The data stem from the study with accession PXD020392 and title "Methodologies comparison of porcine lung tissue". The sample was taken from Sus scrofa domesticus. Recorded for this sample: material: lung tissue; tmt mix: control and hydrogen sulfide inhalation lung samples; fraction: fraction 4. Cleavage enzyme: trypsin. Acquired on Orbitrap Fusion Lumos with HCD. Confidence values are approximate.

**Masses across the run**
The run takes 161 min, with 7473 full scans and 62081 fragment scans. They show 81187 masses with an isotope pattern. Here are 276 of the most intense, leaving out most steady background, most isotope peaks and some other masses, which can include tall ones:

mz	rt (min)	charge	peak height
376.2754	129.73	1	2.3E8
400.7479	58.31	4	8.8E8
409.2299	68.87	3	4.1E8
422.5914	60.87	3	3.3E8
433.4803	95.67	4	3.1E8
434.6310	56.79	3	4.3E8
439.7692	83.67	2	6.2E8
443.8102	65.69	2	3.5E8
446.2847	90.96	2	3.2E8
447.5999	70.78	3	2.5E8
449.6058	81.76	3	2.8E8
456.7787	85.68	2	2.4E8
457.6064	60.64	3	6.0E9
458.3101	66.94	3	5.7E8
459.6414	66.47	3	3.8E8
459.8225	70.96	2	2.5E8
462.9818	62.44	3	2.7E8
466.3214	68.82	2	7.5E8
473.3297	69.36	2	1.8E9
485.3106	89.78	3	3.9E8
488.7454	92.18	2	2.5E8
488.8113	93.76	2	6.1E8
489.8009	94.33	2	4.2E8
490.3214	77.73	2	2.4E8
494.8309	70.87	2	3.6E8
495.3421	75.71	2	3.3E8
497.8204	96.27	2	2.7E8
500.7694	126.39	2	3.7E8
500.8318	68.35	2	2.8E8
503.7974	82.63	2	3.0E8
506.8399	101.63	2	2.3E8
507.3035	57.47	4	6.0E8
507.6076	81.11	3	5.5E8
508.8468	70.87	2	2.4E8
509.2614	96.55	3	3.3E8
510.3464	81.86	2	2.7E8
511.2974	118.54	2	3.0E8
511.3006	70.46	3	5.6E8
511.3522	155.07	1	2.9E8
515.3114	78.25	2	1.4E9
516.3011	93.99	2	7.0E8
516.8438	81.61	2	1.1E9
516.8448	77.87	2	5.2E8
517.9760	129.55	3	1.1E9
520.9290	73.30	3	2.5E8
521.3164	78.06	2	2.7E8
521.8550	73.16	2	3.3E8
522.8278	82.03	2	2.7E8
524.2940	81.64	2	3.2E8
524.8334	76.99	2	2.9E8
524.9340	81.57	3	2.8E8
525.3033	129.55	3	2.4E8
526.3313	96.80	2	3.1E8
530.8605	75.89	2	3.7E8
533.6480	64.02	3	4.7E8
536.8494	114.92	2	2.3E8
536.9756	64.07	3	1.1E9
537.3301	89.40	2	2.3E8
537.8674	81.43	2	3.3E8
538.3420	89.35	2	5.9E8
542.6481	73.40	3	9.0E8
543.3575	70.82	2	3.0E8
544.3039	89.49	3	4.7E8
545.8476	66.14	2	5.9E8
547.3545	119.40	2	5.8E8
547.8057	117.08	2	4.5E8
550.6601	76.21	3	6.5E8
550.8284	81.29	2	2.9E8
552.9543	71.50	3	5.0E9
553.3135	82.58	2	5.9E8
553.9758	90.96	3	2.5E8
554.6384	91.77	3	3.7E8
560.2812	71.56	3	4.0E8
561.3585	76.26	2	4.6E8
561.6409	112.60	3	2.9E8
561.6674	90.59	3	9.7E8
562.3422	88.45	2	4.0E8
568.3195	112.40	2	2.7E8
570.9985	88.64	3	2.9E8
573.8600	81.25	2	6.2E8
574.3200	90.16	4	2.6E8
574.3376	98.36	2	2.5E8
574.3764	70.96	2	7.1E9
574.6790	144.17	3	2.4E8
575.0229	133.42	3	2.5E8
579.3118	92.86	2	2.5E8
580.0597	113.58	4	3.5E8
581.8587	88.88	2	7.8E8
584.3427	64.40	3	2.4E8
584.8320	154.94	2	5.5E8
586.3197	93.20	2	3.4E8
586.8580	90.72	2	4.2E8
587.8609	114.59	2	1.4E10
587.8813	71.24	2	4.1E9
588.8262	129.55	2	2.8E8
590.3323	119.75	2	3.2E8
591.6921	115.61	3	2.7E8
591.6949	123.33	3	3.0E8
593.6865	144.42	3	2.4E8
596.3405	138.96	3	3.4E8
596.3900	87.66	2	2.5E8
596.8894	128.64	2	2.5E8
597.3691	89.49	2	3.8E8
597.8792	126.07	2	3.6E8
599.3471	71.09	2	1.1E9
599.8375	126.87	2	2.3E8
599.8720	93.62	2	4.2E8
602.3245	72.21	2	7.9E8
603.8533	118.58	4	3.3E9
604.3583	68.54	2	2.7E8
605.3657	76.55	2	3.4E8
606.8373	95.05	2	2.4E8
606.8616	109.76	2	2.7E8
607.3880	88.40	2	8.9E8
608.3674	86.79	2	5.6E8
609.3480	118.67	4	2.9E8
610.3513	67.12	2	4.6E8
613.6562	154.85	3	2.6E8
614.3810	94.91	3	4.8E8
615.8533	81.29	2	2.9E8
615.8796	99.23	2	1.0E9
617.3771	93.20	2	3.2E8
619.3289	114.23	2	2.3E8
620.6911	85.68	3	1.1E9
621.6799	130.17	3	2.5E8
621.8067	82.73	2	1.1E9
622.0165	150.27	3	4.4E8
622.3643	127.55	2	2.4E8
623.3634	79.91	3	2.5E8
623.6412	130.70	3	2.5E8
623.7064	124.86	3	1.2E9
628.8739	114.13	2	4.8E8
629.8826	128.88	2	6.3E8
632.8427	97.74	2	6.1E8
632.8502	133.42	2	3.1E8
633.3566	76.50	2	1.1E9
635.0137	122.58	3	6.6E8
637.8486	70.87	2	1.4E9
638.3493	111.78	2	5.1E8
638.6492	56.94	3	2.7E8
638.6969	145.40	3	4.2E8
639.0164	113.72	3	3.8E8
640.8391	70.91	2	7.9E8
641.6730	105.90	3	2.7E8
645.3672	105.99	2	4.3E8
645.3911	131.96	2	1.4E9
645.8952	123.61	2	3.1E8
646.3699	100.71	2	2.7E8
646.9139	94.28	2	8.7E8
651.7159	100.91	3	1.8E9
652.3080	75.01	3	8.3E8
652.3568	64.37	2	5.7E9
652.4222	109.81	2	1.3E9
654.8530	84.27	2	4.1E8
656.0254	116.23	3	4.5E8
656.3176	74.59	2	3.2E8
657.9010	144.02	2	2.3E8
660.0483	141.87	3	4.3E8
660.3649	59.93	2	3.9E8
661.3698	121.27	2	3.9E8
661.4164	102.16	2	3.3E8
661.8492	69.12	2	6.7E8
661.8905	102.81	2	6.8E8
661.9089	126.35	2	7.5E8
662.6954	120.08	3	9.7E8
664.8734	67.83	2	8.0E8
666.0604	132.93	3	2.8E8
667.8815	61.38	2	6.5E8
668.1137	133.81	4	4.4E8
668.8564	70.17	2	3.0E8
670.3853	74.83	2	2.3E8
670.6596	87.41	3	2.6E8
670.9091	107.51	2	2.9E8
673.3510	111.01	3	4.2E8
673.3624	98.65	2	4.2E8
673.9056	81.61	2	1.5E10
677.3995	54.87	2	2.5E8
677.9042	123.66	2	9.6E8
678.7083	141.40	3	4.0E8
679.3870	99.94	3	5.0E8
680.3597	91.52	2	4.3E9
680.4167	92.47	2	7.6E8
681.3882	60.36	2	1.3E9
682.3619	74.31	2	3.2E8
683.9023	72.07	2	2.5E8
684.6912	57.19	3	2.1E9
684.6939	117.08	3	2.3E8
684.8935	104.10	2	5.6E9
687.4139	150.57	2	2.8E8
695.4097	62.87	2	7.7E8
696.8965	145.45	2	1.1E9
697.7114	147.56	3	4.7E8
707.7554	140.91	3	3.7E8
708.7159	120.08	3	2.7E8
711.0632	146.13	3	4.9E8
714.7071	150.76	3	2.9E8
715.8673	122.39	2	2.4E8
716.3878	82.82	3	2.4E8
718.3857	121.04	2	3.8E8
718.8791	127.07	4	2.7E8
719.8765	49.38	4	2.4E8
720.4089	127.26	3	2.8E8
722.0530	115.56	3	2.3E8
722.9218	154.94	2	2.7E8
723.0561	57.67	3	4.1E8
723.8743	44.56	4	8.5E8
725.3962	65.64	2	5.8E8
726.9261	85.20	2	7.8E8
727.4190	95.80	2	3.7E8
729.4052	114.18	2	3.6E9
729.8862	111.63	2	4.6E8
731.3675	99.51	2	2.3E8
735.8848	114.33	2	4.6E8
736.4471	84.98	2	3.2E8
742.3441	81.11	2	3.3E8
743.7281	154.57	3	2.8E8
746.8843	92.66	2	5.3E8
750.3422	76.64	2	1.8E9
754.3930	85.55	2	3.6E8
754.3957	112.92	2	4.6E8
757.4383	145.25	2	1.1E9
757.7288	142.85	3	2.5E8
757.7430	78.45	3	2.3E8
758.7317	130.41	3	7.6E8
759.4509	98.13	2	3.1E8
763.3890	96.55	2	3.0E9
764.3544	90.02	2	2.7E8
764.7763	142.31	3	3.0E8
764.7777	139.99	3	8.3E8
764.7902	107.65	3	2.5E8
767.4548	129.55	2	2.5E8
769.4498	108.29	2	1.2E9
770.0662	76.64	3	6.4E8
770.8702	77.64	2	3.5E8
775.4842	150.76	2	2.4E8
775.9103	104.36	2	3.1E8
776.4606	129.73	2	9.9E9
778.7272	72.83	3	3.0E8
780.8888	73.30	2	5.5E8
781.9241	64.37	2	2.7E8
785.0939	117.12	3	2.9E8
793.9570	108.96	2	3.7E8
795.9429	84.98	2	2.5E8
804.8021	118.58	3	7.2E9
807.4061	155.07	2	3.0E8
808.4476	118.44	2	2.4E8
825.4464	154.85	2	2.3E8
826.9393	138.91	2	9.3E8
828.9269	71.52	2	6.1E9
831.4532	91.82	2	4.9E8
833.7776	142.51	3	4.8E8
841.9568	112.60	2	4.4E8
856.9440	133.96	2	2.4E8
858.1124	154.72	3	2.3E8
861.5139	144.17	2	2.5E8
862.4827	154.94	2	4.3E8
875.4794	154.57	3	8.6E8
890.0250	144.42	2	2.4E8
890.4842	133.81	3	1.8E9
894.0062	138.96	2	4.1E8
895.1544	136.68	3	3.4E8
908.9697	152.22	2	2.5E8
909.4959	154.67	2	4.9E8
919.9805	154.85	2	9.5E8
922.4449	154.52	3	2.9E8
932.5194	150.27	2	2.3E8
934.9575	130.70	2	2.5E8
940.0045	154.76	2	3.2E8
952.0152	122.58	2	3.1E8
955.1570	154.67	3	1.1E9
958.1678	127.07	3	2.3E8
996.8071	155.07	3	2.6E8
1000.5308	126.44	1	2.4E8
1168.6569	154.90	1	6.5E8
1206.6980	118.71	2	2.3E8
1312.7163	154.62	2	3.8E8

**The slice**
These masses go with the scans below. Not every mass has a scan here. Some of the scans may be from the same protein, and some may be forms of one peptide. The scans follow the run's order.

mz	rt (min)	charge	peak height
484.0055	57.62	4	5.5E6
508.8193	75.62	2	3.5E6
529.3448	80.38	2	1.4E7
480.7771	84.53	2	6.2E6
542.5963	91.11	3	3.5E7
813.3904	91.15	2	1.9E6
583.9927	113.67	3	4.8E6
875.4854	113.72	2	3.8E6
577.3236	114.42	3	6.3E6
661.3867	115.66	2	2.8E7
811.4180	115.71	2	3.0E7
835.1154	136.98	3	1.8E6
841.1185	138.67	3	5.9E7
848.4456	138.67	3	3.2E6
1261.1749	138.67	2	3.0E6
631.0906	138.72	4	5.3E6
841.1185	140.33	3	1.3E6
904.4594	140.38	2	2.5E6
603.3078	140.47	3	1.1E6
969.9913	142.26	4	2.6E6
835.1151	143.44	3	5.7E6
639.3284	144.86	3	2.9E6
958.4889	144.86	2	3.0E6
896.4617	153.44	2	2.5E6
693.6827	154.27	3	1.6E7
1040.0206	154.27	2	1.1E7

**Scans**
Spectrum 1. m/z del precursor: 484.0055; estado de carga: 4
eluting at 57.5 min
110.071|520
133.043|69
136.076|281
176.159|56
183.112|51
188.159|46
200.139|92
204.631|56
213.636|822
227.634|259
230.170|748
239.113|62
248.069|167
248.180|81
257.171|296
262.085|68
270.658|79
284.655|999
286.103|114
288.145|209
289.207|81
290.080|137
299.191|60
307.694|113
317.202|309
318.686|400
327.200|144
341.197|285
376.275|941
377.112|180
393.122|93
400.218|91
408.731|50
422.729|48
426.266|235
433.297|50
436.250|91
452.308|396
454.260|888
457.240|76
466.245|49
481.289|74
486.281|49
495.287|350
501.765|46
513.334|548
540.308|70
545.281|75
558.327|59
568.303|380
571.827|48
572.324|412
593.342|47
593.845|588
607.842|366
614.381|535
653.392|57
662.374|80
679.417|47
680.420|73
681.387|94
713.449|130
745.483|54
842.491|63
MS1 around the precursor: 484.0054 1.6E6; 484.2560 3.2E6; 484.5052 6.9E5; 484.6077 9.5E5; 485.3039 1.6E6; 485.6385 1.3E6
Peak identities:
m/z 376.275: y1
m/z 513.334: y2
m/z 257.171: y2^2+
m/z 614.381: y3
m/z 307.694: y3^2+
m/z 713.449: y4
m/z 842.491: y5
m/z 501.765: y6^2+
m/z 545.281: y7^2+
m/z 317.202: b1
m/z 454.260: b2
m/z 227.634: b2^2+
m/z 568.303: b3
m/z 284.655: b3^2+
m/z 681.387: b4
m/z 341.197: b4^2+
m/z 422.729: b5^2+
m/z 466.245: b6^2+
m/z 436.250: b2-18
m/z 457.240: b6-18^2+
m/z 289.207: a1
m/z 426.266: a2
m/z 540.308: a3
m/z 653.392: a4
m/z 239.113: int(TH)
m/z 248.069: int(SC[Carbamidomethyl])
m/z 262.085: int(C[Carbamidomethyl]E-28)
m/z 290.080: int(C[Carbamidomethyl]E)
m/z 377.112: int(SC[Carbamidomethyl]E)
m/z 110.071: imm(H)
m/z 133.043: imm(C(cam))
m/z 136.076: imm(Y)
m/z 230.170: whole tag
Best hit: [TMT6plex]-SHNLYSC[Carbamidomethyl]EVTHK[TMT6plex]
ID confidence: high
Protein: Ig-like domain-containing protein (A0A4X1W4H6)

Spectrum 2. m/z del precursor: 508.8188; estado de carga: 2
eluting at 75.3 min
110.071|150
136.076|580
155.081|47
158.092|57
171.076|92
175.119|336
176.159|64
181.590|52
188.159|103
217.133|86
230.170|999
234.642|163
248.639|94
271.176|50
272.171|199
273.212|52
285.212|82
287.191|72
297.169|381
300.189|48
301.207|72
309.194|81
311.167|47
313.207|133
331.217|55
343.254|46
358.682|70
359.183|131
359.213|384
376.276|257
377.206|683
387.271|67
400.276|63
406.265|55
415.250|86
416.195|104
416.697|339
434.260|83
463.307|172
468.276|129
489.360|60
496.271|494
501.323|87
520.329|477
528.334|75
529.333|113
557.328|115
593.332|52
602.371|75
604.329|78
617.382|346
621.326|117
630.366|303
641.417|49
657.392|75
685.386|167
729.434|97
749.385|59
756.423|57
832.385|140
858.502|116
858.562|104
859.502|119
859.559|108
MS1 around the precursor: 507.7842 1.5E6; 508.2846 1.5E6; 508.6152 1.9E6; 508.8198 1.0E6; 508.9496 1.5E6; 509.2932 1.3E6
Peak identities:
m/z 175.119: y1
m/z 387.271: y3
m/z 301.207: b1
m/z 400.276: b2
m/z 501.323: b3
m/z 630.366: b4
m/z 729.434: b5
m/z 158.092: y1-17
m/z 271.176: y2-17
m/z 273.212: a1
m/z 602.371: a4
m/z 230.170: whole tag
Best hit: [TMT6plex]-AVTEVIR
ID confidence: low
Not ruled out: [TMT6plex]-AVTEVLR [very low]
The I/L forms fit the peaks equally well.
Protein: Choline transporter-like protein 2 (SLC44A2, F1S584), if the peptide is right
Probably co-isolated: [TMT6plex]-M[Oxidation]PFQASPGSK[TMT6plex] (3+), giving y1 376.276, y2 463.307, y3 520.329, y4 617.382, b3 621.326, b4 749.385

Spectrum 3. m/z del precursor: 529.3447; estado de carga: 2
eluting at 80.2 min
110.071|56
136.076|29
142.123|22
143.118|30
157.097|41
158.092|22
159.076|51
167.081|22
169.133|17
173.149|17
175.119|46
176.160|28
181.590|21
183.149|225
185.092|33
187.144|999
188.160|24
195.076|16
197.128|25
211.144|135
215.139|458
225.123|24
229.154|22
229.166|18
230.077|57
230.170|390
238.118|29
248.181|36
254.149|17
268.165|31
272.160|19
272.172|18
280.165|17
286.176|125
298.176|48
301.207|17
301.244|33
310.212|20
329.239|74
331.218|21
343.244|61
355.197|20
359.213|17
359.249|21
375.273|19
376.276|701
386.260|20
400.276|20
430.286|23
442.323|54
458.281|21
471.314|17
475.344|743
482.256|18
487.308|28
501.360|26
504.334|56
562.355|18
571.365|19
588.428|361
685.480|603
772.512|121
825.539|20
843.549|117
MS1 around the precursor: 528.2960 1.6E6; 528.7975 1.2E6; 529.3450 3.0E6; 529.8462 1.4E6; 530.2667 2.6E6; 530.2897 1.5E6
Peak identities:
m/z 376.276: y1
m/z 475.344: y2
m/z 588.428: y3
m/z 685.480: y4
m/z 343.244: y4^2+
m/z 772.512: y5
m/z 843.549: y6
m/z 215.139: b2
m/z 286.176: b3
m/z 359.249: y1-17
m/z 825.539: y6-18
m/z 197.128: b2-18
m/z 268.165: b3-18
m/z 355.197: b4-18
m/z 187.144: a2
m/z 157.097: int(SP-28)
m/z 159.076: int(AS)
m/z 167.081: int(SP-18)
m/z 183.149: int(PL-28)
m/z 185.092: int(SP)
m/z 211.144: int(PL)
m/z 254.149: int(LAS-18)
m/z 272.160: int(LAS)
m/z 280.165: int(SPL-18)
m/z 298.176: int(SPL)
m/z 310.212: int(PLV)
m/z 230.170: whole tag
Best hit: TLASPLVK[TMT6plex]
ID confidence: high
Protein: Ig-like domain-containing protein (A0A4X1W4H6)

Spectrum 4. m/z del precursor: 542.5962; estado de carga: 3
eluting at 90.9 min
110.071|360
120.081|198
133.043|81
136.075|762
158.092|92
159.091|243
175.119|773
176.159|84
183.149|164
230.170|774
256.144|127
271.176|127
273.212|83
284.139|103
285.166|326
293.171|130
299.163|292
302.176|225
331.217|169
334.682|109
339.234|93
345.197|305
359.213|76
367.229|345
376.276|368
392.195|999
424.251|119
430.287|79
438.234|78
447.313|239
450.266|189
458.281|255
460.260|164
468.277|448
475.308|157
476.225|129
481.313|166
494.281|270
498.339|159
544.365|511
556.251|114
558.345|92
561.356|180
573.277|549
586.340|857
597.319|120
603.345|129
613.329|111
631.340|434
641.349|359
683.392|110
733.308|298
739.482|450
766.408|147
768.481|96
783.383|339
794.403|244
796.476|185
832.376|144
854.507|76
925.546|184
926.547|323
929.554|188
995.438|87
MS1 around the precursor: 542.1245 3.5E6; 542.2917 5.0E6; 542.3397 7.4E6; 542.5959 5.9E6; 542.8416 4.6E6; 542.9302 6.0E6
Peak identities:
m/z 175.119: y1
m/z 476.225: y3
m/z 573.277: y4
m/z 733.308: y5
m/z 832.376: y6
m/z 995.438: y7
m/z 367.229: b1
m/z 468.277: b2
m/z 631.340: b3
m/z 794.403: b4
m/z 158.092: y1-17
m/z 556.251: y4-17
m/z 450.266: b2-18
m/z 613.329: b3-18
m/z 438.234: b5-18^2+
m/z 339.234: a1
m/z 603.345: a3
m/z 766.408: a4
m/z 110.071: imm(H)
m/z 133.043: imm(C(cam))
m/z 136.075: imm(Y)
m/z 159.091: imm(W)
m/z 230.170: whole tag
Best hit: [TMT6plex]-HTYYVC[Carbamidomethyl]PWDR
ID confidence: high
Protein: Myeloid associated differentiation marker (MYADM, A0A8D1RZD6)

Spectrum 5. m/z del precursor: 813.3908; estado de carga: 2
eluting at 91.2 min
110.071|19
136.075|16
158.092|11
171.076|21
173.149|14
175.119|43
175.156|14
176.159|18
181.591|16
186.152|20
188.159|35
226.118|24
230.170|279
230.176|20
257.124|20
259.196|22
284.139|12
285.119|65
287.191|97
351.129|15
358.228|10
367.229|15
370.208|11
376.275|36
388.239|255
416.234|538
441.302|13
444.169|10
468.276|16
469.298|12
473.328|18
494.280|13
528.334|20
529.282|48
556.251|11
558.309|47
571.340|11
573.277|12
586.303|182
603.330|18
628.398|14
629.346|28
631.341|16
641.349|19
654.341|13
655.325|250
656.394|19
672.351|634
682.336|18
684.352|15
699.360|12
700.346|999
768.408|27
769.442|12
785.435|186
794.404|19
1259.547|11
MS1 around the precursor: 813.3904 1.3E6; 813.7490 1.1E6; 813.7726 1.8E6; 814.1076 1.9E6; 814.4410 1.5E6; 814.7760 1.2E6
Same neutral mass as scan 4, in a different charge state and at about the same time. The peaks in common include scan 4's b1, b2, b3, b4, y1 and y4.
Peak identities:
m/z 175.119: y1
m/z 573.277: y4
m/z 1259.547: y9
m/z 367.229: b1
m/z 468.276: b2
m/z 631.341: b3
m/z 794.404: b4
m/z 158.092: y1-17
m/z 556.251: y4-17
m/z 110.071: imm(H)
m/z 136.075: imm(Y)
m/z 230.170: whole tag
Best hit: [TMT6plex]-HTYYVC[Carbamidomethyl]PWDR
ID confidence: fairly high
Protein: Myeloid associated differentiation marker (MYADM, A0A8D1RZD6)

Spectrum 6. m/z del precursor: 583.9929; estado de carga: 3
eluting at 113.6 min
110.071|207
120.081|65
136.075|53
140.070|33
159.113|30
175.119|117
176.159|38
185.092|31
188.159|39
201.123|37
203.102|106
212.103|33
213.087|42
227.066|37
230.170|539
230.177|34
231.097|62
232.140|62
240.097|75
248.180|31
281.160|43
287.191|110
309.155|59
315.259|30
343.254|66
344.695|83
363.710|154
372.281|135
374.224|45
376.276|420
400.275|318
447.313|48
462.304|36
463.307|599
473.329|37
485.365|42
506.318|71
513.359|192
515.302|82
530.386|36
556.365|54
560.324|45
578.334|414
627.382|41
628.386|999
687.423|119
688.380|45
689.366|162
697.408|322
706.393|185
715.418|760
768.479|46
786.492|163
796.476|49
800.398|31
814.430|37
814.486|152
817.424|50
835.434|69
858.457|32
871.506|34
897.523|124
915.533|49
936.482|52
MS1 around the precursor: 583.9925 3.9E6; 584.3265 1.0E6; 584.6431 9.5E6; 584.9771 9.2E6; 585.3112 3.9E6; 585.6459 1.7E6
Peak identities:
m/z 376.276: y1
m/z 463.307: y2
m/z 578.334: y3
m/z 706.393: y4
m/z 835.434: y5
m/z 936.482: y6
m/z 287.191: b1
m/z 400.275: b2
m/z 513.359: b3
m/z 628.386: b4
m/z 715.418: b5
m/z 814.486: b6
m/z 915.533: b7
m/z 560.324: y3-18
m/z 281.160: y3-17^2+
m/z 688.380: y4-18
m/z 689.366: y4-17
m/z 344.695: y4-18^2+
m/z 817.424: y5-18
m/z 697.408: b5-18
m/z 796.476: b6-18
m/z 897.523: b7-18
m/z 372.281: a2
m/z 485.365: a3
m/z 687.423: a5
m/z 786.492: a6
m/z 201.123: int(VT)
m/z 203.102: int(TE-28)
m/z 213.087: int(TE-18)
m/z 231.097: int(TE)
m/z 230.170: whole tag
Best hit: [TMT6plex]-GILDSVTEQDSK[TMT6plex]
ID confidence: high
Protein: Ig-like domain-containing protein (A0A4X1W4H6)

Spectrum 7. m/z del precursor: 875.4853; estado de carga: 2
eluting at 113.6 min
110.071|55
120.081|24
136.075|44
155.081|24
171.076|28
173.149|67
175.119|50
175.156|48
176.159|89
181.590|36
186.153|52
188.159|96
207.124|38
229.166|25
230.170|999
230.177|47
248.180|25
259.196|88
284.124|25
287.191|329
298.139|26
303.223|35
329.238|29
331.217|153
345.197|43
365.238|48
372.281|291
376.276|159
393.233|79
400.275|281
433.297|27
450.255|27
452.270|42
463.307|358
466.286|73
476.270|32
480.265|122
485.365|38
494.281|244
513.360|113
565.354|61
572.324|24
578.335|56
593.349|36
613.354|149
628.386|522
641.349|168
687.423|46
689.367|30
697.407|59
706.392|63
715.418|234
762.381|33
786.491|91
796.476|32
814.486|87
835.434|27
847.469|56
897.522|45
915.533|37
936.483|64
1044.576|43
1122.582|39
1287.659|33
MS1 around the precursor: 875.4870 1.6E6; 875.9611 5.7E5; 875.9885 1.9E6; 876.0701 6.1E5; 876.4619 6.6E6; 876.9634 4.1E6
Same neutral mass as scan 6, at another charge and at about the same time. Recurring here: scan 6's b6, b7, y1, y2, y3, y4, y5 and y6.
Peak identities:
m/z 376.276: y1
m/z 463.307: y2
m/z 578.335: y3
m/z 706.392: y4
m/z 835.434: y5
m/z 936.483: y6
m/z 1122.582: y8
m/z 287.191: b1
m/z 400.275: b2
m/z 513.360: b3
m/z 628.386: b4
m/z 715.418: b5
m/z 814.486: b6
m/z 915.533: b7
m/z 1044.576: b8
m/z 1287.659: b10
m/z 689.367: y4-17
m/z 697.407: b5-18
m/z 796.476: b6-18
m/z 897.522: b7-18
m/z 259.196: a1
m/z 372.281: a2
m/z 485.365: a3
m/z 687.423: a5
m/z 786.491: a6
m/z 230.170: whole tag
Best hit: [TMT6plex]-GILDSVTEQDSK[TMT6plex]
ID confidence: high
Protein: Ig-like domain-containing protein (A0A4X1W4H6)

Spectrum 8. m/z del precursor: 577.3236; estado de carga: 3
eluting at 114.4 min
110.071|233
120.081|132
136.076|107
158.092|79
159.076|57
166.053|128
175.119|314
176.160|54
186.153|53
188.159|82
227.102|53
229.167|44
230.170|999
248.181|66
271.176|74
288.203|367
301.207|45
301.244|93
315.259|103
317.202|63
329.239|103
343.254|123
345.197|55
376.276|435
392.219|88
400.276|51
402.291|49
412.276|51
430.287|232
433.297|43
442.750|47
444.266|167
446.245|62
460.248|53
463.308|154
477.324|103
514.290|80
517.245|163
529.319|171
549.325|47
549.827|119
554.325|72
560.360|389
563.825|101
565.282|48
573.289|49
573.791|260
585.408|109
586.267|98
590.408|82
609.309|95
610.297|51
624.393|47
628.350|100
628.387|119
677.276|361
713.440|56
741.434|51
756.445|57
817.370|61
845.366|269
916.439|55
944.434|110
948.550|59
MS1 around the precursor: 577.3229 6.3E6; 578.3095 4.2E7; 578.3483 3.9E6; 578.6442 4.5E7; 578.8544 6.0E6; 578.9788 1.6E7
Peak identities:
m/z 376.276: y1
m/z 463.308: y2
m/z 560.360: y3
m/z 345.197: b1
m/z 517.245: b3
m/z 677.276: b4
m/z 845.366: b6
m/z 944.434: b7
m/z 317.202: a1
m/z 817.370: a6
m/z 916.439: a7
m/z 230.170: whole tag
Best hit: [TMT6plex]-DGDC[Carbamidomethyl]PAVLIPSK[TMT6plex]
ID confidence: high
Protein: Choline transporter-like protein 2 (SLC44A2, F1S584)

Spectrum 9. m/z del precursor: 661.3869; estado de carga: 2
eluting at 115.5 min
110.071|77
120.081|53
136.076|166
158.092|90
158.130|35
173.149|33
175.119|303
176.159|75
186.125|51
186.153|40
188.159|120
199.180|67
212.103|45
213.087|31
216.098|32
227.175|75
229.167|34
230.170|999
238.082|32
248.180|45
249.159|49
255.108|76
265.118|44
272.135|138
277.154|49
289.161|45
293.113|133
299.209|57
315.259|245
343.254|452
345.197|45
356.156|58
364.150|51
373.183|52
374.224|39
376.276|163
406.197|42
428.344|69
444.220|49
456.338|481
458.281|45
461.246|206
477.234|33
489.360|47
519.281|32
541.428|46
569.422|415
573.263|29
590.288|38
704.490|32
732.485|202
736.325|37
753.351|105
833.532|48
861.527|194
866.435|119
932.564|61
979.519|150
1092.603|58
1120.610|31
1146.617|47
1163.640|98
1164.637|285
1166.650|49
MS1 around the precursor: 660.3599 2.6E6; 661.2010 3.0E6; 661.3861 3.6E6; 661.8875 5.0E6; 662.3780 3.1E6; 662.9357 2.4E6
Peak identities:
m/z 175.119: y1
m/z 289.161: y2
m/z 461.246: y4
m/z 590.288: y5
m/z 753.351: y6
m/z 866.435: y7
m/z 979.519: y8
m/z 343.254: b1
m/z 456.338: b2
m/z 569.422: b3
m/z 732.485: b4
m/z 861.527: b5
m/z 932.564: b6
m/z 158.092: y1-17
m/z 272.135: y2-17
m/z 373.183: y3-17
m/z 444.220: y4-17
m/z 573.263: y5-17
m/z 736.325: y6-17
m/z 315.259: a1
m/z 428.344: a2
m/z 541.428: a3
m/z 704.490: a4
m/z 833.532: a5
m/z 199.180: int(LI-28)
m/z 216.098: int(TN)
m/z 227.175: int(LI)
m/z 249.159: int(IY-28)
m/z 265.118: int(YE-28)
m/z 277.154: int(IY)
m/z 293.113: int(YE)
m/z 364.150: int(YEA)
m/z 406.197: int(IYE)
m/z 477.234: int(IYEA)
m/z 519.281: int(LIYE)
m/z 136.076: imm(Y)
m/z 230.170: whole tag
Best hit: [TMT6plex]-LLIYEATNR
ID confidence: high
Protein: Ig-like domain-containing protein (A0A4X1W4H6)

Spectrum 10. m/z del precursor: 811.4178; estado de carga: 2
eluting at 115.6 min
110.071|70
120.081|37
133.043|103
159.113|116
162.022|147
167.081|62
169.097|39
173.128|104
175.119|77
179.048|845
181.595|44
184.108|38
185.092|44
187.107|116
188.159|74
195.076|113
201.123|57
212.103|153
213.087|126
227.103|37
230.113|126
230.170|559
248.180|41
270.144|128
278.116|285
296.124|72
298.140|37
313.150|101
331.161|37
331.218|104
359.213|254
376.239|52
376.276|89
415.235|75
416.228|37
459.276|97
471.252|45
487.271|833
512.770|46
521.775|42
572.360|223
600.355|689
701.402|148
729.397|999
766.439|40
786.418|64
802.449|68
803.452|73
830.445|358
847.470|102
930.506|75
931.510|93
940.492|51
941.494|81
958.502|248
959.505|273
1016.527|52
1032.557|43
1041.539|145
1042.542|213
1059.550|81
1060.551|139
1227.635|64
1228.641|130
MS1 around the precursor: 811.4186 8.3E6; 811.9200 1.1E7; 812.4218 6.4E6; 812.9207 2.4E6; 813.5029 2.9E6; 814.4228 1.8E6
Peak identities:
m/z 179.048: y1
m/z 278.116: y2
m/z 359.213: b1
m/z 487.271: b2
m/z 600.355: b3
m/z 729.397: b4
m/z 830.445: b5
m/z 958.502: b6
m/z 1059.550: b7
m/z 940.492: b6-18
m/z 1041.539: b7-18
m/z 1227.635: b9-18
m/z 331.218: a1
m/z 459.276: a2
m/z 572.360: a3
m/z 701.402: a4
m/z 802.449: a5
m/z 930.506: a6
m/z 159.113: int(VS-28)
m/z 169.097: int(VS-18)
m/z 173.128: int(TV-28)
m/z 187.107: int(VS)
m/z 201.123: int(TV)
m/z 212.103: int(TQ-18)
m/z 230.113: int(TQ)
m/z 313.150: int(TQT-18)
m/z 331.161: int(TQT)
m/z 133.043: imm(C(cam))
m/z 230.170: whole tag
m/z 959.505: b6 isotope
Best hit: [TMT6plex]-EQLETQTVSVVC[Carbamidomethyl]
ID confidence: high
Protein: Ig-like domain-containing protein (A0A4X1W4H6)

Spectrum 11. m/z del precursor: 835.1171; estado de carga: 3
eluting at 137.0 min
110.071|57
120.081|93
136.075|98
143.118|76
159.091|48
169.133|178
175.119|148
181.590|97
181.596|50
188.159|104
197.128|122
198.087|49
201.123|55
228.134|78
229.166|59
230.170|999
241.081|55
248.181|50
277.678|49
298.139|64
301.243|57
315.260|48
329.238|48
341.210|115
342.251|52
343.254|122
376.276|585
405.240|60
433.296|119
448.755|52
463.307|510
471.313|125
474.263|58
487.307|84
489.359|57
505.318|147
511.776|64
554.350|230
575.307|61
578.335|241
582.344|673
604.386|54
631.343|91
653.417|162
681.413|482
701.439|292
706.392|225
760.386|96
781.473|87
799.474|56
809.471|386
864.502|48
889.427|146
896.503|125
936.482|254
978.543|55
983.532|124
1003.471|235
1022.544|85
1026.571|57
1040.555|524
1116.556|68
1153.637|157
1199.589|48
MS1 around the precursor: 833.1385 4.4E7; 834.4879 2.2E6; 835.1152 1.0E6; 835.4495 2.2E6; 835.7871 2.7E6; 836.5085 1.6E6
Relative to scan 6, this peptide measures about 753.37 Da heavier. Shared peaks include scan 6's y1, y2, y3, y4 and y6. Shifted by that mass: scan 6's b1 to 1040.555 (b9 here), b2 to 1153.637 (b10 here).
Peak identities:
m/z 376.276: y1
m/z 463.307: y2
m/z 578.335: y3
m/z 706.392: y4
m/z 936.482: y6
m/z 329.238: b1
m/z 582.344: b4
m/z 681.413: b5
m/z 809.471: b6
m/z 896.503: b7
m/z 983.532: b8
m/z 1040.555: b9
m/z 1153.637: b10
m/z 1022.544: b9-18
m/z 301.243: a1
m/z 554.350: a4
m/z 653.417: a5
m/z 781.473: a6
m/z 201.123: int(VT)
m/z 228.134: int(VQ)
m/z 230.170: whole tag
Best hit: [TMT6plex]-VD[Dehydrated]GVVQSSGILDSVTEQDSK[TMT6plex]
ID confidence: fairly high
Protein: Ig-like domain-containing protein (A0A4X1W4H6)

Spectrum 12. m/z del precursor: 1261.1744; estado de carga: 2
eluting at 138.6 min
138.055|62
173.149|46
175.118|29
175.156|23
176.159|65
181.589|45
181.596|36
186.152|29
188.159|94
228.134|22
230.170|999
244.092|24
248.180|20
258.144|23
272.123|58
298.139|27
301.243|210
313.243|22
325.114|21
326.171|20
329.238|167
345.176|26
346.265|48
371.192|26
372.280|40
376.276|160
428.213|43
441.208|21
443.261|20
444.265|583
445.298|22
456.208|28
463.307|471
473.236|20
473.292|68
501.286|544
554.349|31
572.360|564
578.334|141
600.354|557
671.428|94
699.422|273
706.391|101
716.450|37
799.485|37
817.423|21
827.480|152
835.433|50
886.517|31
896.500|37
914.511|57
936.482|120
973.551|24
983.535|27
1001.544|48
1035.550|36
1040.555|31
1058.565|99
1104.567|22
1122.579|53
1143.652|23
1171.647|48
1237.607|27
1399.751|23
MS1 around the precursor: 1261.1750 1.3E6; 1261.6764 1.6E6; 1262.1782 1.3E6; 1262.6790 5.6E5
Compared with scan 11, this peptide measures about 18.00 Da heavier. Shared peaks include that scan's b1, y1, y2, y3, y4 and y6. Moved by the same mass: scan 11's b4 to 600.354, b5 to 699.422, b6 to 827.480, b7 to 914.511, b8 to 1001.544.
Peak identities:
m/z 376.276: y1
m/z 463.307: y2
m/z 578.334: y3
m/z 706.391: y4
m/z 835.433: y5
m/z 936.482: y6
m/z 1035.550: y7
m/z 1122.579: y8
m/z 1237.607: y9
m/z 329.238: b1
m/z 444.265: b2
m/z 501.286: b3
m/z 600.354: b4
m/z 699.422: b5
m/z 827.480: b6
m/z 914.511: b7
m/z 1001.544: b8
m/z 1058.565: b9
m/z 1171.647: b10
m/z 1399.751: b12
m/z 445.298: y2-18
m/z 817.423: y5-18
m/z 1104.567: y8-18
m/z 896.500: b7-18
m/z 983.535: b8-18
m/z 1040.555: b9-18
m/z 301.243: a1
m/z 473.292: a3
m/z 572.360: a4
m/z 671.428: a5
m/z 799.485: a6
m/z 886.517: a7
m/z 973.551: a8
m/z 1143.652: a10
m/z 228.134: int(VQ)
m/z 244.092: int(QD)
m/z 258.144: int(SGI)
m/z 272.123: int(DGV)
m/z 345.176: int(SSGI)
m/z 371.192: int(DGVV)
m/z 230.170: whole tag
Best hit: [TMT6plex]-VDGVVQSSGILDSVTEQDSK[TMT6plex]
ID confidence: high
Protein: Ig-like domain-containing protein (A0A4X1W4H6)

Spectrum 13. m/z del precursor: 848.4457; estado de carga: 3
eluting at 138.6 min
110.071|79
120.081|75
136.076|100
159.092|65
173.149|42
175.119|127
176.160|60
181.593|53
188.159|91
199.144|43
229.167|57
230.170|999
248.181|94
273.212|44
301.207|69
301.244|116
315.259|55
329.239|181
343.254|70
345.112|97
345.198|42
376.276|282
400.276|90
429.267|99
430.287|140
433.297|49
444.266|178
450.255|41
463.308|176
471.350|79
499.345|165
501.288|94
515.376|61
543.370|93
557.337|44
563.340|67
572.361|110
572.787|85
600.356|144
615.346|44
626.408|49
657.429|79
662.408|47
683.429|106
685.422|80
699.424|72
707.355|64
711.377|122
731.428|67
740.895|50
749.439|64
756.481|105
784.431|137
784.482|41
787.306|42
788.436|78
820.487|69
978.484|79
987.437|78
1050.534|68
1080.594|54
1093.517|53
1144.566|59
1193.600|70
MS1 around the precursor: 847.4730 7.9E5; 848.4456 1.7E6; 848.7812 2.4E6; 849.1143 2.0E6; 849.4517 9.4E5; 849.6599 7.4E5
Peak identities: -
Best hit: none found

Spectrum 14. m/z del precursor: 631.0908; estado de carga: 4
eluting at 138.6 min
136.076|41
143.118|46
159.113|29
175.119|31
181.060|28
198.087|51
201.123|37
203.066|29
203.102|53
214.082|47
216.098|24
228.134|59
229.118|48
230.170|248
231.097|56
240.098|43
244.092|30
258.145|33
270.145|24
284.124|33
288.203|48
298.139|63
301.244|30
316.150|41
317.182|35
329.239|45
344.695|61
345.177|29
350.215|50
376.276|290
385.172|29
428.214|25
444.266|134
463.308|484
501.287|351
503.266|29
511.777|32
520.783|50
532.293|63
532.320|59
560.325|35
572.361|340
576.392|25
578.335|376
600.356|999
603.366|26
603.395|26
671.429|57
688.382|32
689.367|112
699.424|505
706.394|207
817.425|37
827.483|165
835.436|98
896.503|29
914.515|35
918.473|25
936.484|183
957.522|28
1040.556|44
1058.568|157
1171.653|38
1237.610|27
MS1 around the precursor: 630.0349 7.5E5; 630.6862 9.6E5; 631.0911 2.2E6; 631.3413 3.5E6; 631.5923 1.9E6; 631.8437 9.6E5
The same neutral mass as scan 12, at another charge and at about the same time. Recurring here: scan 12's b10, y1, y2, y3, y4, y5, y6 and y9.
Peak identities:
m/z 376.276: y1
m/z 463.308: y2
m/z 578.335: y3
m/z 706.394: y4
m/z 835.436: y5
m/z 936.484: y6
m/z 1237.610: y9
m/z 329.239: b1
m/z 444.266: b2
m/z 501.287: b3
m/z 600.356: b4
m/z 699.424: b5
m/z 827.483: b6
m/z 914.515: b7
m/z 1058.568: b9
m/z 1171.653: b10
m/z 560.325: y3-18
m/z 688.382: y4-18
m/z 689.367: y4-17
m/z 344.695: y4-18^2+
m/z 817.425: y5-18
m/z 918.473: y6-18
m/z 896.503: b7-18
m/z 1040.556: b9-18
m/z 301.244: a1
m/z 572.361: a4
m/z 671.429: a5
m/z 198.087: int(QS-18)
m/z 201.123: int(VT)
m/z 203.066: int(DS)
m/z 203.102: int(TE-28)
m/z 216.098: int(QS)
m/z 228.134: int(VQ)
m/z 229.118: int(LD)
m/z 231.097: int(TE)
m/z 244.092: int(QD)
m/z 258.145: int(SGI)
m/z 298.139: int(LDS-18)
m/z 316.150: int(LDS)
m/z 345.177: int(SSGI)
m/z 230.170: whole tag
Best hit: [TMT6plex]-VDGVVQSSGILDSVTEQDSK[TMT6plex]
ID confidence: high
Protein: Ig-like domain-containing protein (A0A4X1W4H6)

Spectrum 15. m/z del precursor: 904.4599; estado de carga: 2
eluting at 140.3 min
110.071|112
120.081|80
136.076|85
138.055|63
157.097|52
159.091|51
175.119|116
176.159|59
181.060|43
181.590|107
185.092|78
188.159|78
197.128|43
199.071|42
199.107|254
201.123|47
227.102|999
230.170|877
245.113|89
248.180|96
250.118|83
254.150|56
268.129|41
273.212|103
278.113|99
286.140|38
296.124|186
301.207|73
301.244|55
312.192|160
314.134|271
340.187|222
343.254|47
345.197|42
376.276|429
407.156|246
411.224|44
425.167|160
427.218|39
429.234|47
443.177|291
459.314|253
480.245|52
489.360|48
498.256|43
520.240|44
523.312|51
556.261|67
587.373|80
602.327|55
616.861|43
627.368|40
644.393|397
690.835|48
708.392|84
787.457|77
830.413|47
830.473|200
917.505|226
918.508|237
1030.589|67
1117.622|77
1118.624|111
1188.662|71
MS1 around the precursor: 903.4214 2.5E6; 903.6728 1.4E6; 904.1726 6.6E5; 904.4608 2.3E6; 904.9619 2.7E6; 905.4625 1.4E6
Peak identities:
m/z 376.276: y1
m/z 523.312: y2
m/z 708.392: y4
m/z 314.134: b3
m/z 443.177: b4
m/z 556.261: b5
m/z 459.314: y2-64
m/z 587.373: y3-64
m/z 644.393: y4-64
m/z 830.473: y5-64
m/z 917.505: y6-64
m/z 1030.589: y7-64
m/z 1117.622: y8-64
m/z 1188.662: y9-64
m/z 199.071: b2-18
m/z 296.124: b3-18
m/z 425.167: b4-18
m/z 286.140: a3
m/z 159.091: imm(W)
m/z 230.170: whole tag
m/z 918.508: y6-64 isotope
Best hit: [Acetyl]-SSPEIASLSWGQM[Oxidation]K[TMT6plex]
ID confidence: fairly high
Protein: Mth938 domain-containing protein (AAMDC, A0A4X1U924)

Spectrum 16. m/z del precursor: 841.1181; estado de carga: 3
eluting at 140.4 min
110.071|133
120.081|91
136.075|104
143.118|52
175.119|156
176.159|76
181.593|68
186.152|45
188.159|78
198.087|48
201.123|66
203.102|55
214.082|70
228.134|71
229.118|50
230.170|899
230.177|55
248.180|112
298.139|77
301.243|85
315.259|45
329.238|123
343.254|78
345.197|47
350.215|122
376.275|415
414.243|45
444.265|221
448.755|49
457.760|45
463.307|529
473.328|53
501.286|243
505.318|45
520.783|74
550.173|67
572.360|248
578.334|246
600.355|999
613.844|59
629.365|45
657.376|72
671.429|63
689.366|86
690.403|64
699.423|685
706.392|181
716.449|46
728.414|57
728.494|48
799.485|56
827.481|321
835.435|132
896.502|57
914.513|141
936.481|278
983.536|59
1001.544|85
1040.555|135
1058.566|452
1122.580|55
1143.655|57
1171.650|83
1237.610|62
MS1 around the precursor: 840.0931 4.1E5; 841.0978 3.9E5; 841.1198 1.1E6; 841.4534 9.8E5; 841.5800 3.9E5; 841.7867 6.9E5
Same neutral mass as scan 14, at another charge, but 2 min later. Recurring here: that scan's b10, y1, y2, y3, y4, y5, y6 and y9.
Peak identities:
m/z 376.275: y1
m/z 463.307: y2
m/z 578.334: y3
m/z 706.392: y4
m/z 835.435: y5
m/z 936.481: y6
m/z 1122.580: y8
m/z 1237.610: y9
m/z 329.238: b1
m/z 444.265: b2
m/z 501.286: b3
m/z 600.355: b4
m/z 699.423: b5
m/z 827.481: b6
m/z 914.513: b7
m/z 1001.544: b8
m/z 1058.566: b9
m/z 1171.650: b10
m/z 689.366: y4-17
m/z 896.502: b7-18
m/z 983.536: b8-18
m/z 1040.555: b9-18
m/z 301.243: a1
m/z 572.360: a4
m/z 671.429: a5
m/z 799.485: a6
m/z 1143.655: a10
m/z 201.123: int(VT)
m/z 228.134: int(VQ)
m/z 229.118: int(LD)
m/z 230.170: whole tag
Best hit: [TMT6plex]-VDGVVQSSGILDSVTEQDSK[TMT6plex]
ID confidence: high
Protein: Ig-like domain-containing protein (A0A4X1W4H6)

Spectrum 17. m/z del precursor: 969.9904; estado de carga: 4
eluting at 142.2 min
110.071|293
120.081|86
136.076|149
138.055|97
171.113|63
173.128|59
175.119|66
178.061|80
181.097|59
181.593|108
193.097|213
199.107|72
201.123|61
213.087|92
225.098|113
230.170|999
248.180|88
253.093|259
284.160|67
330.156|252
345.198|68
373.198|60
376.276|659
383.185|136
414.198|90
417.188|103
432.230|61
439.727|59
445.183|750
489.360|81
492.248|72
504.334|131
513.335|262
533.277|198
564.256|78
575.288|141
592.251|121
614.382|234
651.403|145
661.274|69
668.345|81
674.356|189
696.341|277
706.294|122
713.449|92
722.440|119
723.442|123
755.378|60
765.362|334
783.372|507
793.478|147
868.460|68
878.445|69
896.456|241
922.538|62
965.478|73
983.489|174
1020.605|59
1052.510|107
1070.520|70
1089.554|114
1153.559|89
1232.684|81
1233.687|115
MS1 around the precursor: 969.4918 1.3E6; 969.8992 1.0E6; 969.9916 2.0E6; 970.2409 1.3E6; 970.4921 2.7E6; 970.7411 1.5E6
Against scan 1, the neutral mass is about 1943.94 Da heavier. The peaks in common include scan 1's y1, y2, y3 and y4.
Peak identities:
m/z 376.276: y1
m/z 513.335: y2
m/z 614.382: y3
m/z 713.449: y4
m/z 1089.554: y7
m/z 345.198: b1
m/z 432.230: b2
m/z 533.277: b3
m/z 696.341: b4
m/z 783.372: b5
m/z 896.456: b6
m/z 983.489: b7
m/z 1070.520: b8
m/z 674.356: y9-18^2+
m/z 765.362: b5-18
m/z 878.445: b6-18
m/z 1052.510: b8-18
m/z 1153.559: b9-18
m/z 668.345: a4
m/z 755.378: a5
m/z 868.460: a6
m/z 171.113: int(PT-28)
m/z 173.128: int(SL-28)
m/z 181.097: int(PT-18)
m/z 199.107: int(PT)
m/z 201.123: int(SL)
m/z 225.098: int(SH)
m/z 414.198: int(PTSQ)
m/z 492.248: int(SQYL)
m/z 110.071: imm(H)
m/z 136.076: imm(Y)
m/z 230.170: whole tag
Best hit: [TMT6plex]-DSTYSLSSTLSLPTSQYLSHNLYSC[Carbamidomethyl]EVTHK[TMT6plex]
ID confidence: fairly high
Protein: Ig-like domain-containing protein (A0A4X1W4H6)

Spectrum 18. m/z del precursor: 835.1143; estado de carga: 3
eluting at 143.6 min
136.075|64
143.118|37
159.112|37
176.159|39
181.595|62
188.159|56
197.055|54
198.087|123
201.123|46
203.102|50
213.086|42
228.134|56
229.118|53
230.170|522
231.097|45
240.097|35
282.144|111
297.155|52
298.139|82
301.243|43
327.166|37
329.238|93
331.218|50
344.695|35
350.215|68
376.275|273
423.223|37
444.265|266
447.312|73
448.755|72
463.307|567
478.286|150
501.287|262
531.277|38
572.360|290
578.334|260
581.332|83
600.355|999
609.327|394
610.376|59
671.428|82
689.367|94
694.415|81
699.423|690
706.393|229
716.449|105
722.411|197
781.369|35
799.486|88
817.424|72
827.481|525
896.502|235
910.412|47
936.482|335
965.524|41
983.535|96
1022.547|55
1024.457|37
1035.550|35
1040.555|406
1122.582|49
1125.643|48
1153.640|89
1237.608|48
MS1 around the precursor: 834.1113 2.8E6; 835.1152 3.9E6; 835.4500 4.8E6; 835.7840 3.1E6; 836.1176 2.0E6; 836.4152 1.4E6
The same precursor as scan 11, but 7 min later. A modification may sit on another residue here, which would move the fragments between the two sites. The peaks in common include scan 11's b8, b9, b10, y1, y2, y3, y4 and y6.
Peak identities:
m/z 376.275: y1
m/z 463.307: y2
m/z 578.334: y3
m/z 706.393: y4
m/z 936.482: y6
m/z 1035.550: y7
m/z 1122.582: y8
m/z 1237.608: y9
m/z 329.238: b1
m/z 444.265: b2
m/z 501.287: b3
m/z 600.355: b4
m/z 699.423: b5
m/z 827.481: b6
m/z 896.502: b7
m/z 983.535: b8
m/z 1040.555: b9
m/z 1153.640: b10
m/z 689.367: y4-17
m/z 344.695: y4-18^2+
m/z 817.424: y5-18
m/z 965.524: b8-18
m/z 1022.547: b9-18
m/z 301.243: a1
m/z 572.360: a4
m/z 671.428: a5
m/z 799.486: a6
m/z 1125.643: a10
m/z 198.087: int(QS[Dehydrated])
m/z 201.123: int(VT)
m/z 203.102: int(TE-28)
m/z 213.086: int(TE-18)
m/z 228.134: int(VQ)
m/z 229.118: int(LD)
m/z 231.097: int(TE)
m/z 297.155: int(VQS[Dehydrated])
m/z 327.166: int(S[Dehydrated]SGI)
m/z 230.170: whole tag
Best hit: [TMT6plex]-VDGVVQS[Dehydrated]SGILDSVTEQDSK[TMT6plex]
ID confidence: fairly high
Protein: Ig-like domain-containing protein (A0A4X1W4H6)

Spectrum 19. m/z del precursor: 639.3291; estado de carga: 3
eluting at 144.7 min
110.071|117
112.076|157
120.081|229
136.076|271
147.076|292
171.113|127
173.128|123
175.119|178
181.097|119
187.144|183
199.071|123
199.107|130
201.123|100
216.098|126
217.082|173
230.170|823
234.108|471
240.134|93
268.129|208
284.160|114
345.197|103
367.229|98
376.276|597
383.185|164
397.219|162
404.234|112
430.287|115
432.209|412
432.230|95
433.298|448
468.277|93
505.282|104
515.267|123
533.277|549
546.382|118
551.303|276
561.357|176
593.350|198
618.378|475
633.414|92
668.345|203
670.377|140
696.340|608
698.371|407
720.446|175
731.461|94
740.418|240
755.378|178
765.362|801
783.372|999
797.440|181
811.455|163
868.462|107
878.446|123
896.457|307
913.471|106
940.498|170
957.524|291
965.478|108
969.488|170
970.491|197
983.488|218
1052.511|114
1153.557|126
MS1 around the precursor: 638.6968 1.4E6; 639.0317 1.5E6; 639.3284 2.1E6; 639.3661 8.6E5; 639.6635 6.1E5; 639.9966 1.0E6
Relative to scan 17, this peptide measures about 1960.97 Da lighter. Shared peaks include scan 17's b1, b2, b3, b4, b5, b6 and b7.
Peak identities:
m/z 147.076: y1
m/z 234.108: y2
m/z 432.209: y4
m/z 345.197: b1
m/z 432.230: b2
m/z 533.277: b3
m/z 696.340: b4
m/z 783.372: b5
m/z 896.457: b6
m/z 983.488: b7
m/z 216.098: y2-18
m/z 217.082: y2-17
m/z 515.267: b3-18
m/z 765.362: b5-18
m/z 878.446: b6-18
m/z 965.478: b7-18
m/z 1052.511: b8-18
m/z 1153.557: b9-18
m/z 404.234: a2
m/z 505.282: a3
m/z 668.345: a4
m/z 755.378: a5
m/z 868.462: a6
m/z 171.113: int(PT-28)
m/z 173.128: int(SL-28)
m/z 181.097: int(PT-18)
m/z 199.107: int(PT)
m/z 201.123: int(SL)
m/z 136.076: imm(Y)
m/z 230.170: whole tag
Best hit: [TMT6plex]-DSTYSLSSTLSLPTSQ
ID confidence: high
Protein: Ig-like domain-containing protein (A0A4X1W4H6)

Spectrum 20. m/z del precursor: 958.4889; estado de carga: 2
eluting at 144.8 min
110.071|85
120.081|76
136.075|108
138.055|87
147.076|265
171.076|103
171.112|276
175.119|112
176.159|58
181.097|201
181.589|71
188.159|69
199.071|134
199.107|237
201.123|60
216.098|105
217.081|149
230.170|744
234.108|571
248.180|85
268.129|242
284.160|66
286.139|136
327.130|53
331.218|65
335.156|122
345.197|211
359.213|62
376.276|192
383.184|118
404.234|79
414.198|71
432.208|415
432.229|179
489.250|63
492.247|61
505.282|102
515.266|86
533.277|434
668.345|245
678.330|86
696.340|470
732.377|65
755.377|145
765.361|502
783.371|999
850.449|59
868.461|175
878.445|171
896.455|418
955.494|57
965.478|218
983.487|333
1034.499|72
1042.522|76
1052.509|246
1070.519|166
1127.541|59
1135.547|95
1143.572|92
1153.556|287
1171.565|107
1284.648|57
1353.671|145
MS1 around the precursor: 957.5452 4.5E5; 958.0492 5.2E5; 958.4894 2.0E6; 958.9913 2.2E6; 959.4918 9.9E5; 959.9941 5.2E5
The same neutral mass as scan 19, in a different charge state and at about the same time. The peaks in common include that scan's b3, b4, b5, b6, b7, y1, y2 and y4.
Peak identities:
m/z 147.076: y1
m/z 234.108: y2
m/z 335.156: y3
m/z 432.208: y4
m/z 345.197: b1
m/z 432.229: b2
m/z 533.277: b3
m/z 696.340: b4
m/z 783.371: b5
m/z 896.455: b6
m/z 983.487: b7
m/z 1070.519: b8
m/z 1171.565: b9
m/z 1284.648: b10
m/z 216.098: y2-18
m/z 217.081: y2-17
m/z 414.198: y4-18
m/z 515.266: b3-18
m/z 678.330: b4-18
m/z 765.361: b5-18
m/z 878.445: b6-18
m/z 965.478: b7-18
m/z 1052.509: b8-18
m/z 1153.556: b9-18
m/z 1353.671: b11-18
m/z 404.234: a2
m/z 505.282: a3
m/z 668.345: a4
m/z 755.377: a5
m/z 868.461: a6
m/z 955.494: a7
m/z 1042.522: a8
m/z 1143.572: a9
m/z 171.112: int(PT-28)
m/z 181.097: int(PT-18)
m/z 199.107: int(PT)
m/z 201.123: int(SL)
m/z 268.129: int(PTS-18)
m/z 286.139: int(PTS)
m/z 136.075: imm(Y)
m/z 230.170: whole tag
Best hit: [TMT6plex]-DSTYSLSSTLSLPTSQ
ID confidence: high
Protein: Ig-like domain-containing protein (A0A4X1W4H6)

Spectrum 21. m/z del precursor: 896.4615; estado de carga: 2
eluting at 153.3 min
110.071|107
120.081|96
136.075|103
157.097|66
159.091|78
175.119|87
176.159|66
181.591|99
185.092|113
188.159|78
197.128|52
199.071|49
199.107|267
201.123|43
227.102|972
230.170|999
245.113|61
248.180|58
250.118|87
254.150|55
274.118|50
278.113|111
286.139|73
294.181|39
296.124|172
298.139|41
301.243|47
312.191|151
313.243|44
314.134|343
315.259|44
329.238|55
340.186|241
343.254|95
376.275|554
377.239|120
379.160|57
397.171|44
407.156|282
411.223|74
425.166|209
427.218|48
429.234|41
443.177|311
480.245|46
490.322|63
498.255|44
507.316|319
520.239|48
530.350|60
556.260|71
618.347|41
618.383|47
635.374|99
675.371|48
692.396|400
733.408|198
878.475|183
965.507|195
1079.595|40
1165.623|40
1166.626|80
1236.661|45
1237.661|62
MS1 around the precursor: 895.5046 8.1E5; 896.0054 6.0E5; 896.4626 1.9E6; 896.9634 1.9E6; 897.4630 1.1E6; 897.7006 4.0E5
Compared with scan 15, the neutral mass is about 16.00 Da lighter. The peaks in common include scan 15's b3, b4, b5 and y1. Shifted by that mass: scan 15's y2 to 507.316, y4 to 692.396.
Peak identities:
m/z 376.275: y1
m/z 507.316: y2
m/z 635.374: y3
m/z 692.396: y4
m/z 878.475: y5
m/z 965.507: y6
m/z 1165.623: y8
m/z 1236.661: y9
m/z 675.371: y10^2+
m/z 314.134: b3
m/z 443.177: b4
m/z 556.260: b5
m/z 618.347: y3-17
m/z 199.071: b2-18
m/z 296.124: b3-18
m/z 425.166: b4-18
m/z 286.139: a3
m/z 340.186: int(PEI)
m/z 411.223: int(PEIA)
m/z 427.218: int(SPEI)
m/z 498.255: int(PEIAS)
m/z 159.091: imm(W)
m/z 230.170: whole tag
m/z 1237.661: y9 isotope
Best hit: [Acetyl]-SSPEIASLSWGQMK[TMT6plex]
ID confidence: high
Protein: Mth938 domain-containing protein (AAMDC, A0A4X1U924)

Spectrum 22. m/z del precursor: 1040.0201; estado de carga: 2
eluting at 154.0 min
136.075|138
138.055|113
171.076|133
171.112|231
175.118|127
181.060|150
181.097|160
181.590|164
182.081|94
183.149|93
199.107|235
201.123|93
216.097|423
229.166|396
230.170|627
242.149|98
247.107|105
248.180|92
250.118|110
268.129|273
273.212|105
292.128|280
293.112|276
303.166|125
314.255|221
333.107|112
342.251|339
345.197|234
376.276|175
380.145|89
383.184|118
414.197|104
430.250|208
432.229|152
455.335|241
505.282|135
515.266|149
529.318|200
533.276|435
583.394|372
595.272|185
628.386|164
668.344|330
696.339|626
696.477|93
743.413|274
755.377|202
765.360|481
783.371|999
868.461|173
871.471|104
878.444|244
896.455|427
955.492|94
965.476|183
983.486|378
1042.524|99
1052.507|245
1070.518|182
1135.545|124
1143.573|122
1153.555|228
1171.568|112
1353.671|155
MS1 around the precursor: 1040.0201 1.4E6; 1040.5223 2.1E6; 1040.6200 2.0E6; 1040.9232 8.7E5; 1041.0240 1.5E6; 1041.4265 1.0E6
Compared with scan 19, the neutral mass is about 163.06 Da heavier. Shared peaks include scan 19's b1, b2, b3, b4, b5, b6 and b7. Moved by the same mass: scan 19's y4 to 595.272 (y5 here).
Peak identities:
m/z 182.081: y1
m/z 595.272: y5
m/z 345.197: b1
m/z 432.229: b2
m/z 533.276: b3
m/z 696.339: b4
m/z 783.371: b5
m/z 896.455: b6
m/z 983.486: b7
m/z 1070.518: b8
m/z 1171.568: b9
m/z 292.128: y2-18
m/z 293.112: y2-17
m/z 380.145: y3-17
m/z 515.266: b3-18
m/z 765.360: b5-18
m/z 878.444: b6-18
m/z 965.476: b7-18
m/z 1052.507: b8-18
m/z 1153.555: b9-18
m/z 1353.671: b11-18
m/z 505.282: a3
m/z 668.344: a4
m/z 755.377: a5
m/z 868.461: a6
m/z 955.492: a7
m/z 1042.524: a8
m/z 1143.573: a9
m/z 171.112: int(PT-28)
m/z 181.097: int(PT-18)
m/z 199.107: int(PT)
m/z 201.123: int(SL)
m/z 216.097: int(SQ)
m/z 414.197: int(PTSQ)
m/z 136.075: imm(Y)
m/z 230.170: whole tag
Best hit: [TMT6plex]-DSTYSLSSTLSLPTSQY
ID confidence: high
Protein: Ig-like domain-containing protein (A0A4X1W4H6)

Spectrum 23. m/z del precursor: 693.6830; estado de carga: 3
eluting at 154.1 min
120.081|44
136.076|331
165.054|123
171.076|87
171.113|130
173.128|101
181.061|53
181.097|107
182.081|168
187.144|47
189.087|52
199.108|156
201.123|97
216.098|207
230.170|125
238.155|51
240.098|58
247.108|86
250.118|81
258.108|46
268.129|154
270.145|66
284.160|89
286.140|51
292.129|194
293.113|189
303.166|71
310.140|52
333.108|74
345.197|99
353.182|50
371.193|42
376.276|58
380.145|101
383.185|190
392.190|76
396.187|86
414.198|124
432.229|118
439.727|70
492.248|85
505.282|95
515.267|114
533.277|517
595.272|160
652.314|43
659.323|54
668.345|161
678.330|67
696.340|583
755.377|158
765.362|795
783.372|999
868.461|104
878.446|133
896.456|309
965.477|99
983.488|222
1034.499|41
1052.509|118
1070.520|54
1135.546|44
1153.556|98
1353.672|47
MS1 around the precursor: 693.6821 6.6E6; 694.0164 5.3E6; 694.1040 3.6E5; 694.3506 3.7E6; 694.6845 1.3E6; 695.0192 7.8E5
Same neutral mass as scan 22, in a different charge state and at about the same time. The peaks in common include that scan's b3, b4, b5, b6, b7, b8, y1 and y5.
Peak identities:
m/z 182.081: y1
m/z 310.140: y2
m/z 595.272: y5
m/z 345.197: b1
m/z 432.229: b2
m/z 533.277: b3
m/z 696.340: b4
m/z 783.372: b5
m/z 896.456: b6
m/z 983.488: b7
m/z 1070.520: b8
m/z 292.129: y2-18
m/z 293.113: y2-17
m/z 380.145: y3-17
m/z 515.267: b3-18
m/z 678.330: b4-18
m/z 765.362: b5-18
m/z 878.446: b6-18
m/z 965.477: b7-18
m/z 1052.509: b8-18
m/z 1153.556: b9-18
m/z 1353.672: b11-18
m/z 505.282: a3
m/z 668.345: a4
m/z 755.377: a5
m/z 868.461: a6
m/z 171.076: int(ST-18)
m/z 171.113: int(PT-28)
m/z 173.128: int(SL-28)
m/z 181.097: int(PT-18)
m/z 189.087: int(ST)
m/z 199.108: int(PT)
m/z 201.123: int(SL)
m/z 216.098: int(SQ)
m/z 268.129: int(PTS-18)
m/z 286.140: int(PTS)
m/z 414.198: int(PTSQ)
m/z 136.076: imm(Y)
m/z 230.170: whole tag
Best hit: [TMT6plex]-DSTYSLSSTLSLPTSQY
ID confidence: high
Protein: Ig-like domain-containing protein (A0A4X1W4H6)

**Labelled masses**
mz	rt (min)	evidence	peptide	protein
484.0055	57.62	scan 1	[TMT6plex]-SHNLYSC[Carbamidomethyl]EVTHK[TMT6plex]	Ig-like domain-containing protein (A0A4X1W4H6)
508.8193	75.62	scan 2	[TMT6plex]-AVTEVIR (uncertain)	SLC44A2, if the peptide is right
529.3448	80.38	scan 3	TLASPLVK[TMT6plex]	Ig-like domain-containing protein (A0A4X1W4H6)
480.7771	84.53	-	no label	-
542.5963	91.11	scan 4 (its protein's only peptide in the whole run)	[TMT6plex]-HTYYVC[Carbamidomethyl]PWDR	MYADM (rests on one peptide)
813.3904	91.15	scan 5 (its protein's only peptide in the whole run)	[TMT6plex]-HTYYVC[Carbamidomethyl]PWDR	MYADM (rests on one peptide)
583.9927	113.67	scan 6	[TMT6plex]-GILDSVTEQDSK[TMT6plex]	Ig-like domain-containing protein (A0A4X1W4H6)
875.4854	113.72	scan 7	[TMT6plex]-GILDSVTEQDSK[TMT6plex]	Ig-like domain-containing protein (A0A4X1W4H6)
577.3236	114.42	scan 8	[TMT6plex]-DGDC[Carbamidomethyl]PAVLIPSK[TMT6plex]	SLC44A2
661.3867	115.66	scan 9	[TMT6plex]-LLIYEATNR	Ig-like domain-containing protein (A0A4X1W4H6)
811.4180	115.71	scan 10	[TMT6plex]-EQLETQTVSVVC[Carbamidomethyl]	Ig-like domain-containing protein (A0A4X1W4H6)
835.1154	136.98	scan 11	[TMT6plex]-VD[Dehydrated]GVVQSSGILDSVTEQDSK[TMT6plex]	Ig-like domain-containing protein (A0A4X1W4H6)
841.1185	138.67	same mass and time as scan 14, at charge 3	[TMT6plex]-VDGVVQSSGILDSVTEQDSK[TMT6plex]	Ig-like domain-containing protein (A0A4X1W4H6)
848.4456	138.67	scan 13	no label	-
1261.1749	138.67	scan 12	[TMT6plex]-VDGVVQSSGILDSVTEQDSK[TMT6plex]	Ig-like domain-containing protein (A0A4X1W4H6)
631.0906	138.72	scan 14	[TMT6plex]-VDGVVQSSGILDSVTEQDSK[TMT6plex]	Ig-like domain-containing protein (A0A4X1W4H6)
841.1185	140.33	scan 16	[TMT6plex]-VDGVVQSSGILDSVTEQDSK[TMT6plex]	Ig-like domain-containing protein (A0A4X1W4H6)
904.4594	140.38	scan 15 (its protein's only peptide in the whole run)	[Acetyl]-SSPEIASLSWGQM[Oxidation]K[TMT6plex]	AAMDC (rests on one peptide)
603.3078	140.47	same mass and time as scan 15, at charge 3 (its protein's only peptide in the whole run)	[Acetyl]-SSPEIASLSWGQM[Oxidation]K[TMT6plex]	AAMDC (rests on one peptide)
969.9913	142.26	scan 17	[TMT6plex]-DSTYSLSSTLSLPTSQYLSHNLYSC[Carbamidomethyl]EVTHK[TMT6plex]	Ig-like domain-containing protein (A0A4X1W4H6)
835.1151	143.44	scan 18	[TMT6plex]-VDGVVQS[Dehydrated]SGILDSVTEQDSK[TMT6plex]	Ig-like domain-containing protein (A0A4X1W4H6)
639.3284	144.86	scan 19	[TMT6plex]-DSTYSLSSTLSLPTSQ	Ig-like domain-containing protein (A0A4X1W4H6)
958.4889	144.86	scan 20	[TMT6plex]-DSTYSLSSTLSLPTSQ	Ig-like domain-containing protein (A0A4X1W4H6)
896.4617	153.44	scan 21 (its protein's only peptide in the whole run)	[Acetyl]-SSPEIASLSWGQMK[TMT6plex]	AAMDC (rests on one peptide)
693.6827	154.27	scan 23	[TMT6plex]-DSTYSLSSTLSLPTSQY	Ig-like domain-containing protein (A0A4X1W4H6)
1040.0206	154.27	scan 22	[TMT6plex]-DSTYSLSSTLSLPTSQY	Ig-like domain-containing protein (A0A4X1W4H6)

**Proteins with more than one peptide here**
- Scans 1, 3, 6, 7, 9, 10, 11, 12, 14, 16, 17, 18, 19, 20, 22 and 23: 9 peptides of Ig-like domain-containing protein (A0A4X1W4H6). These scans cover residues 70-78, 146-157 and 173-230 of its 239 residues.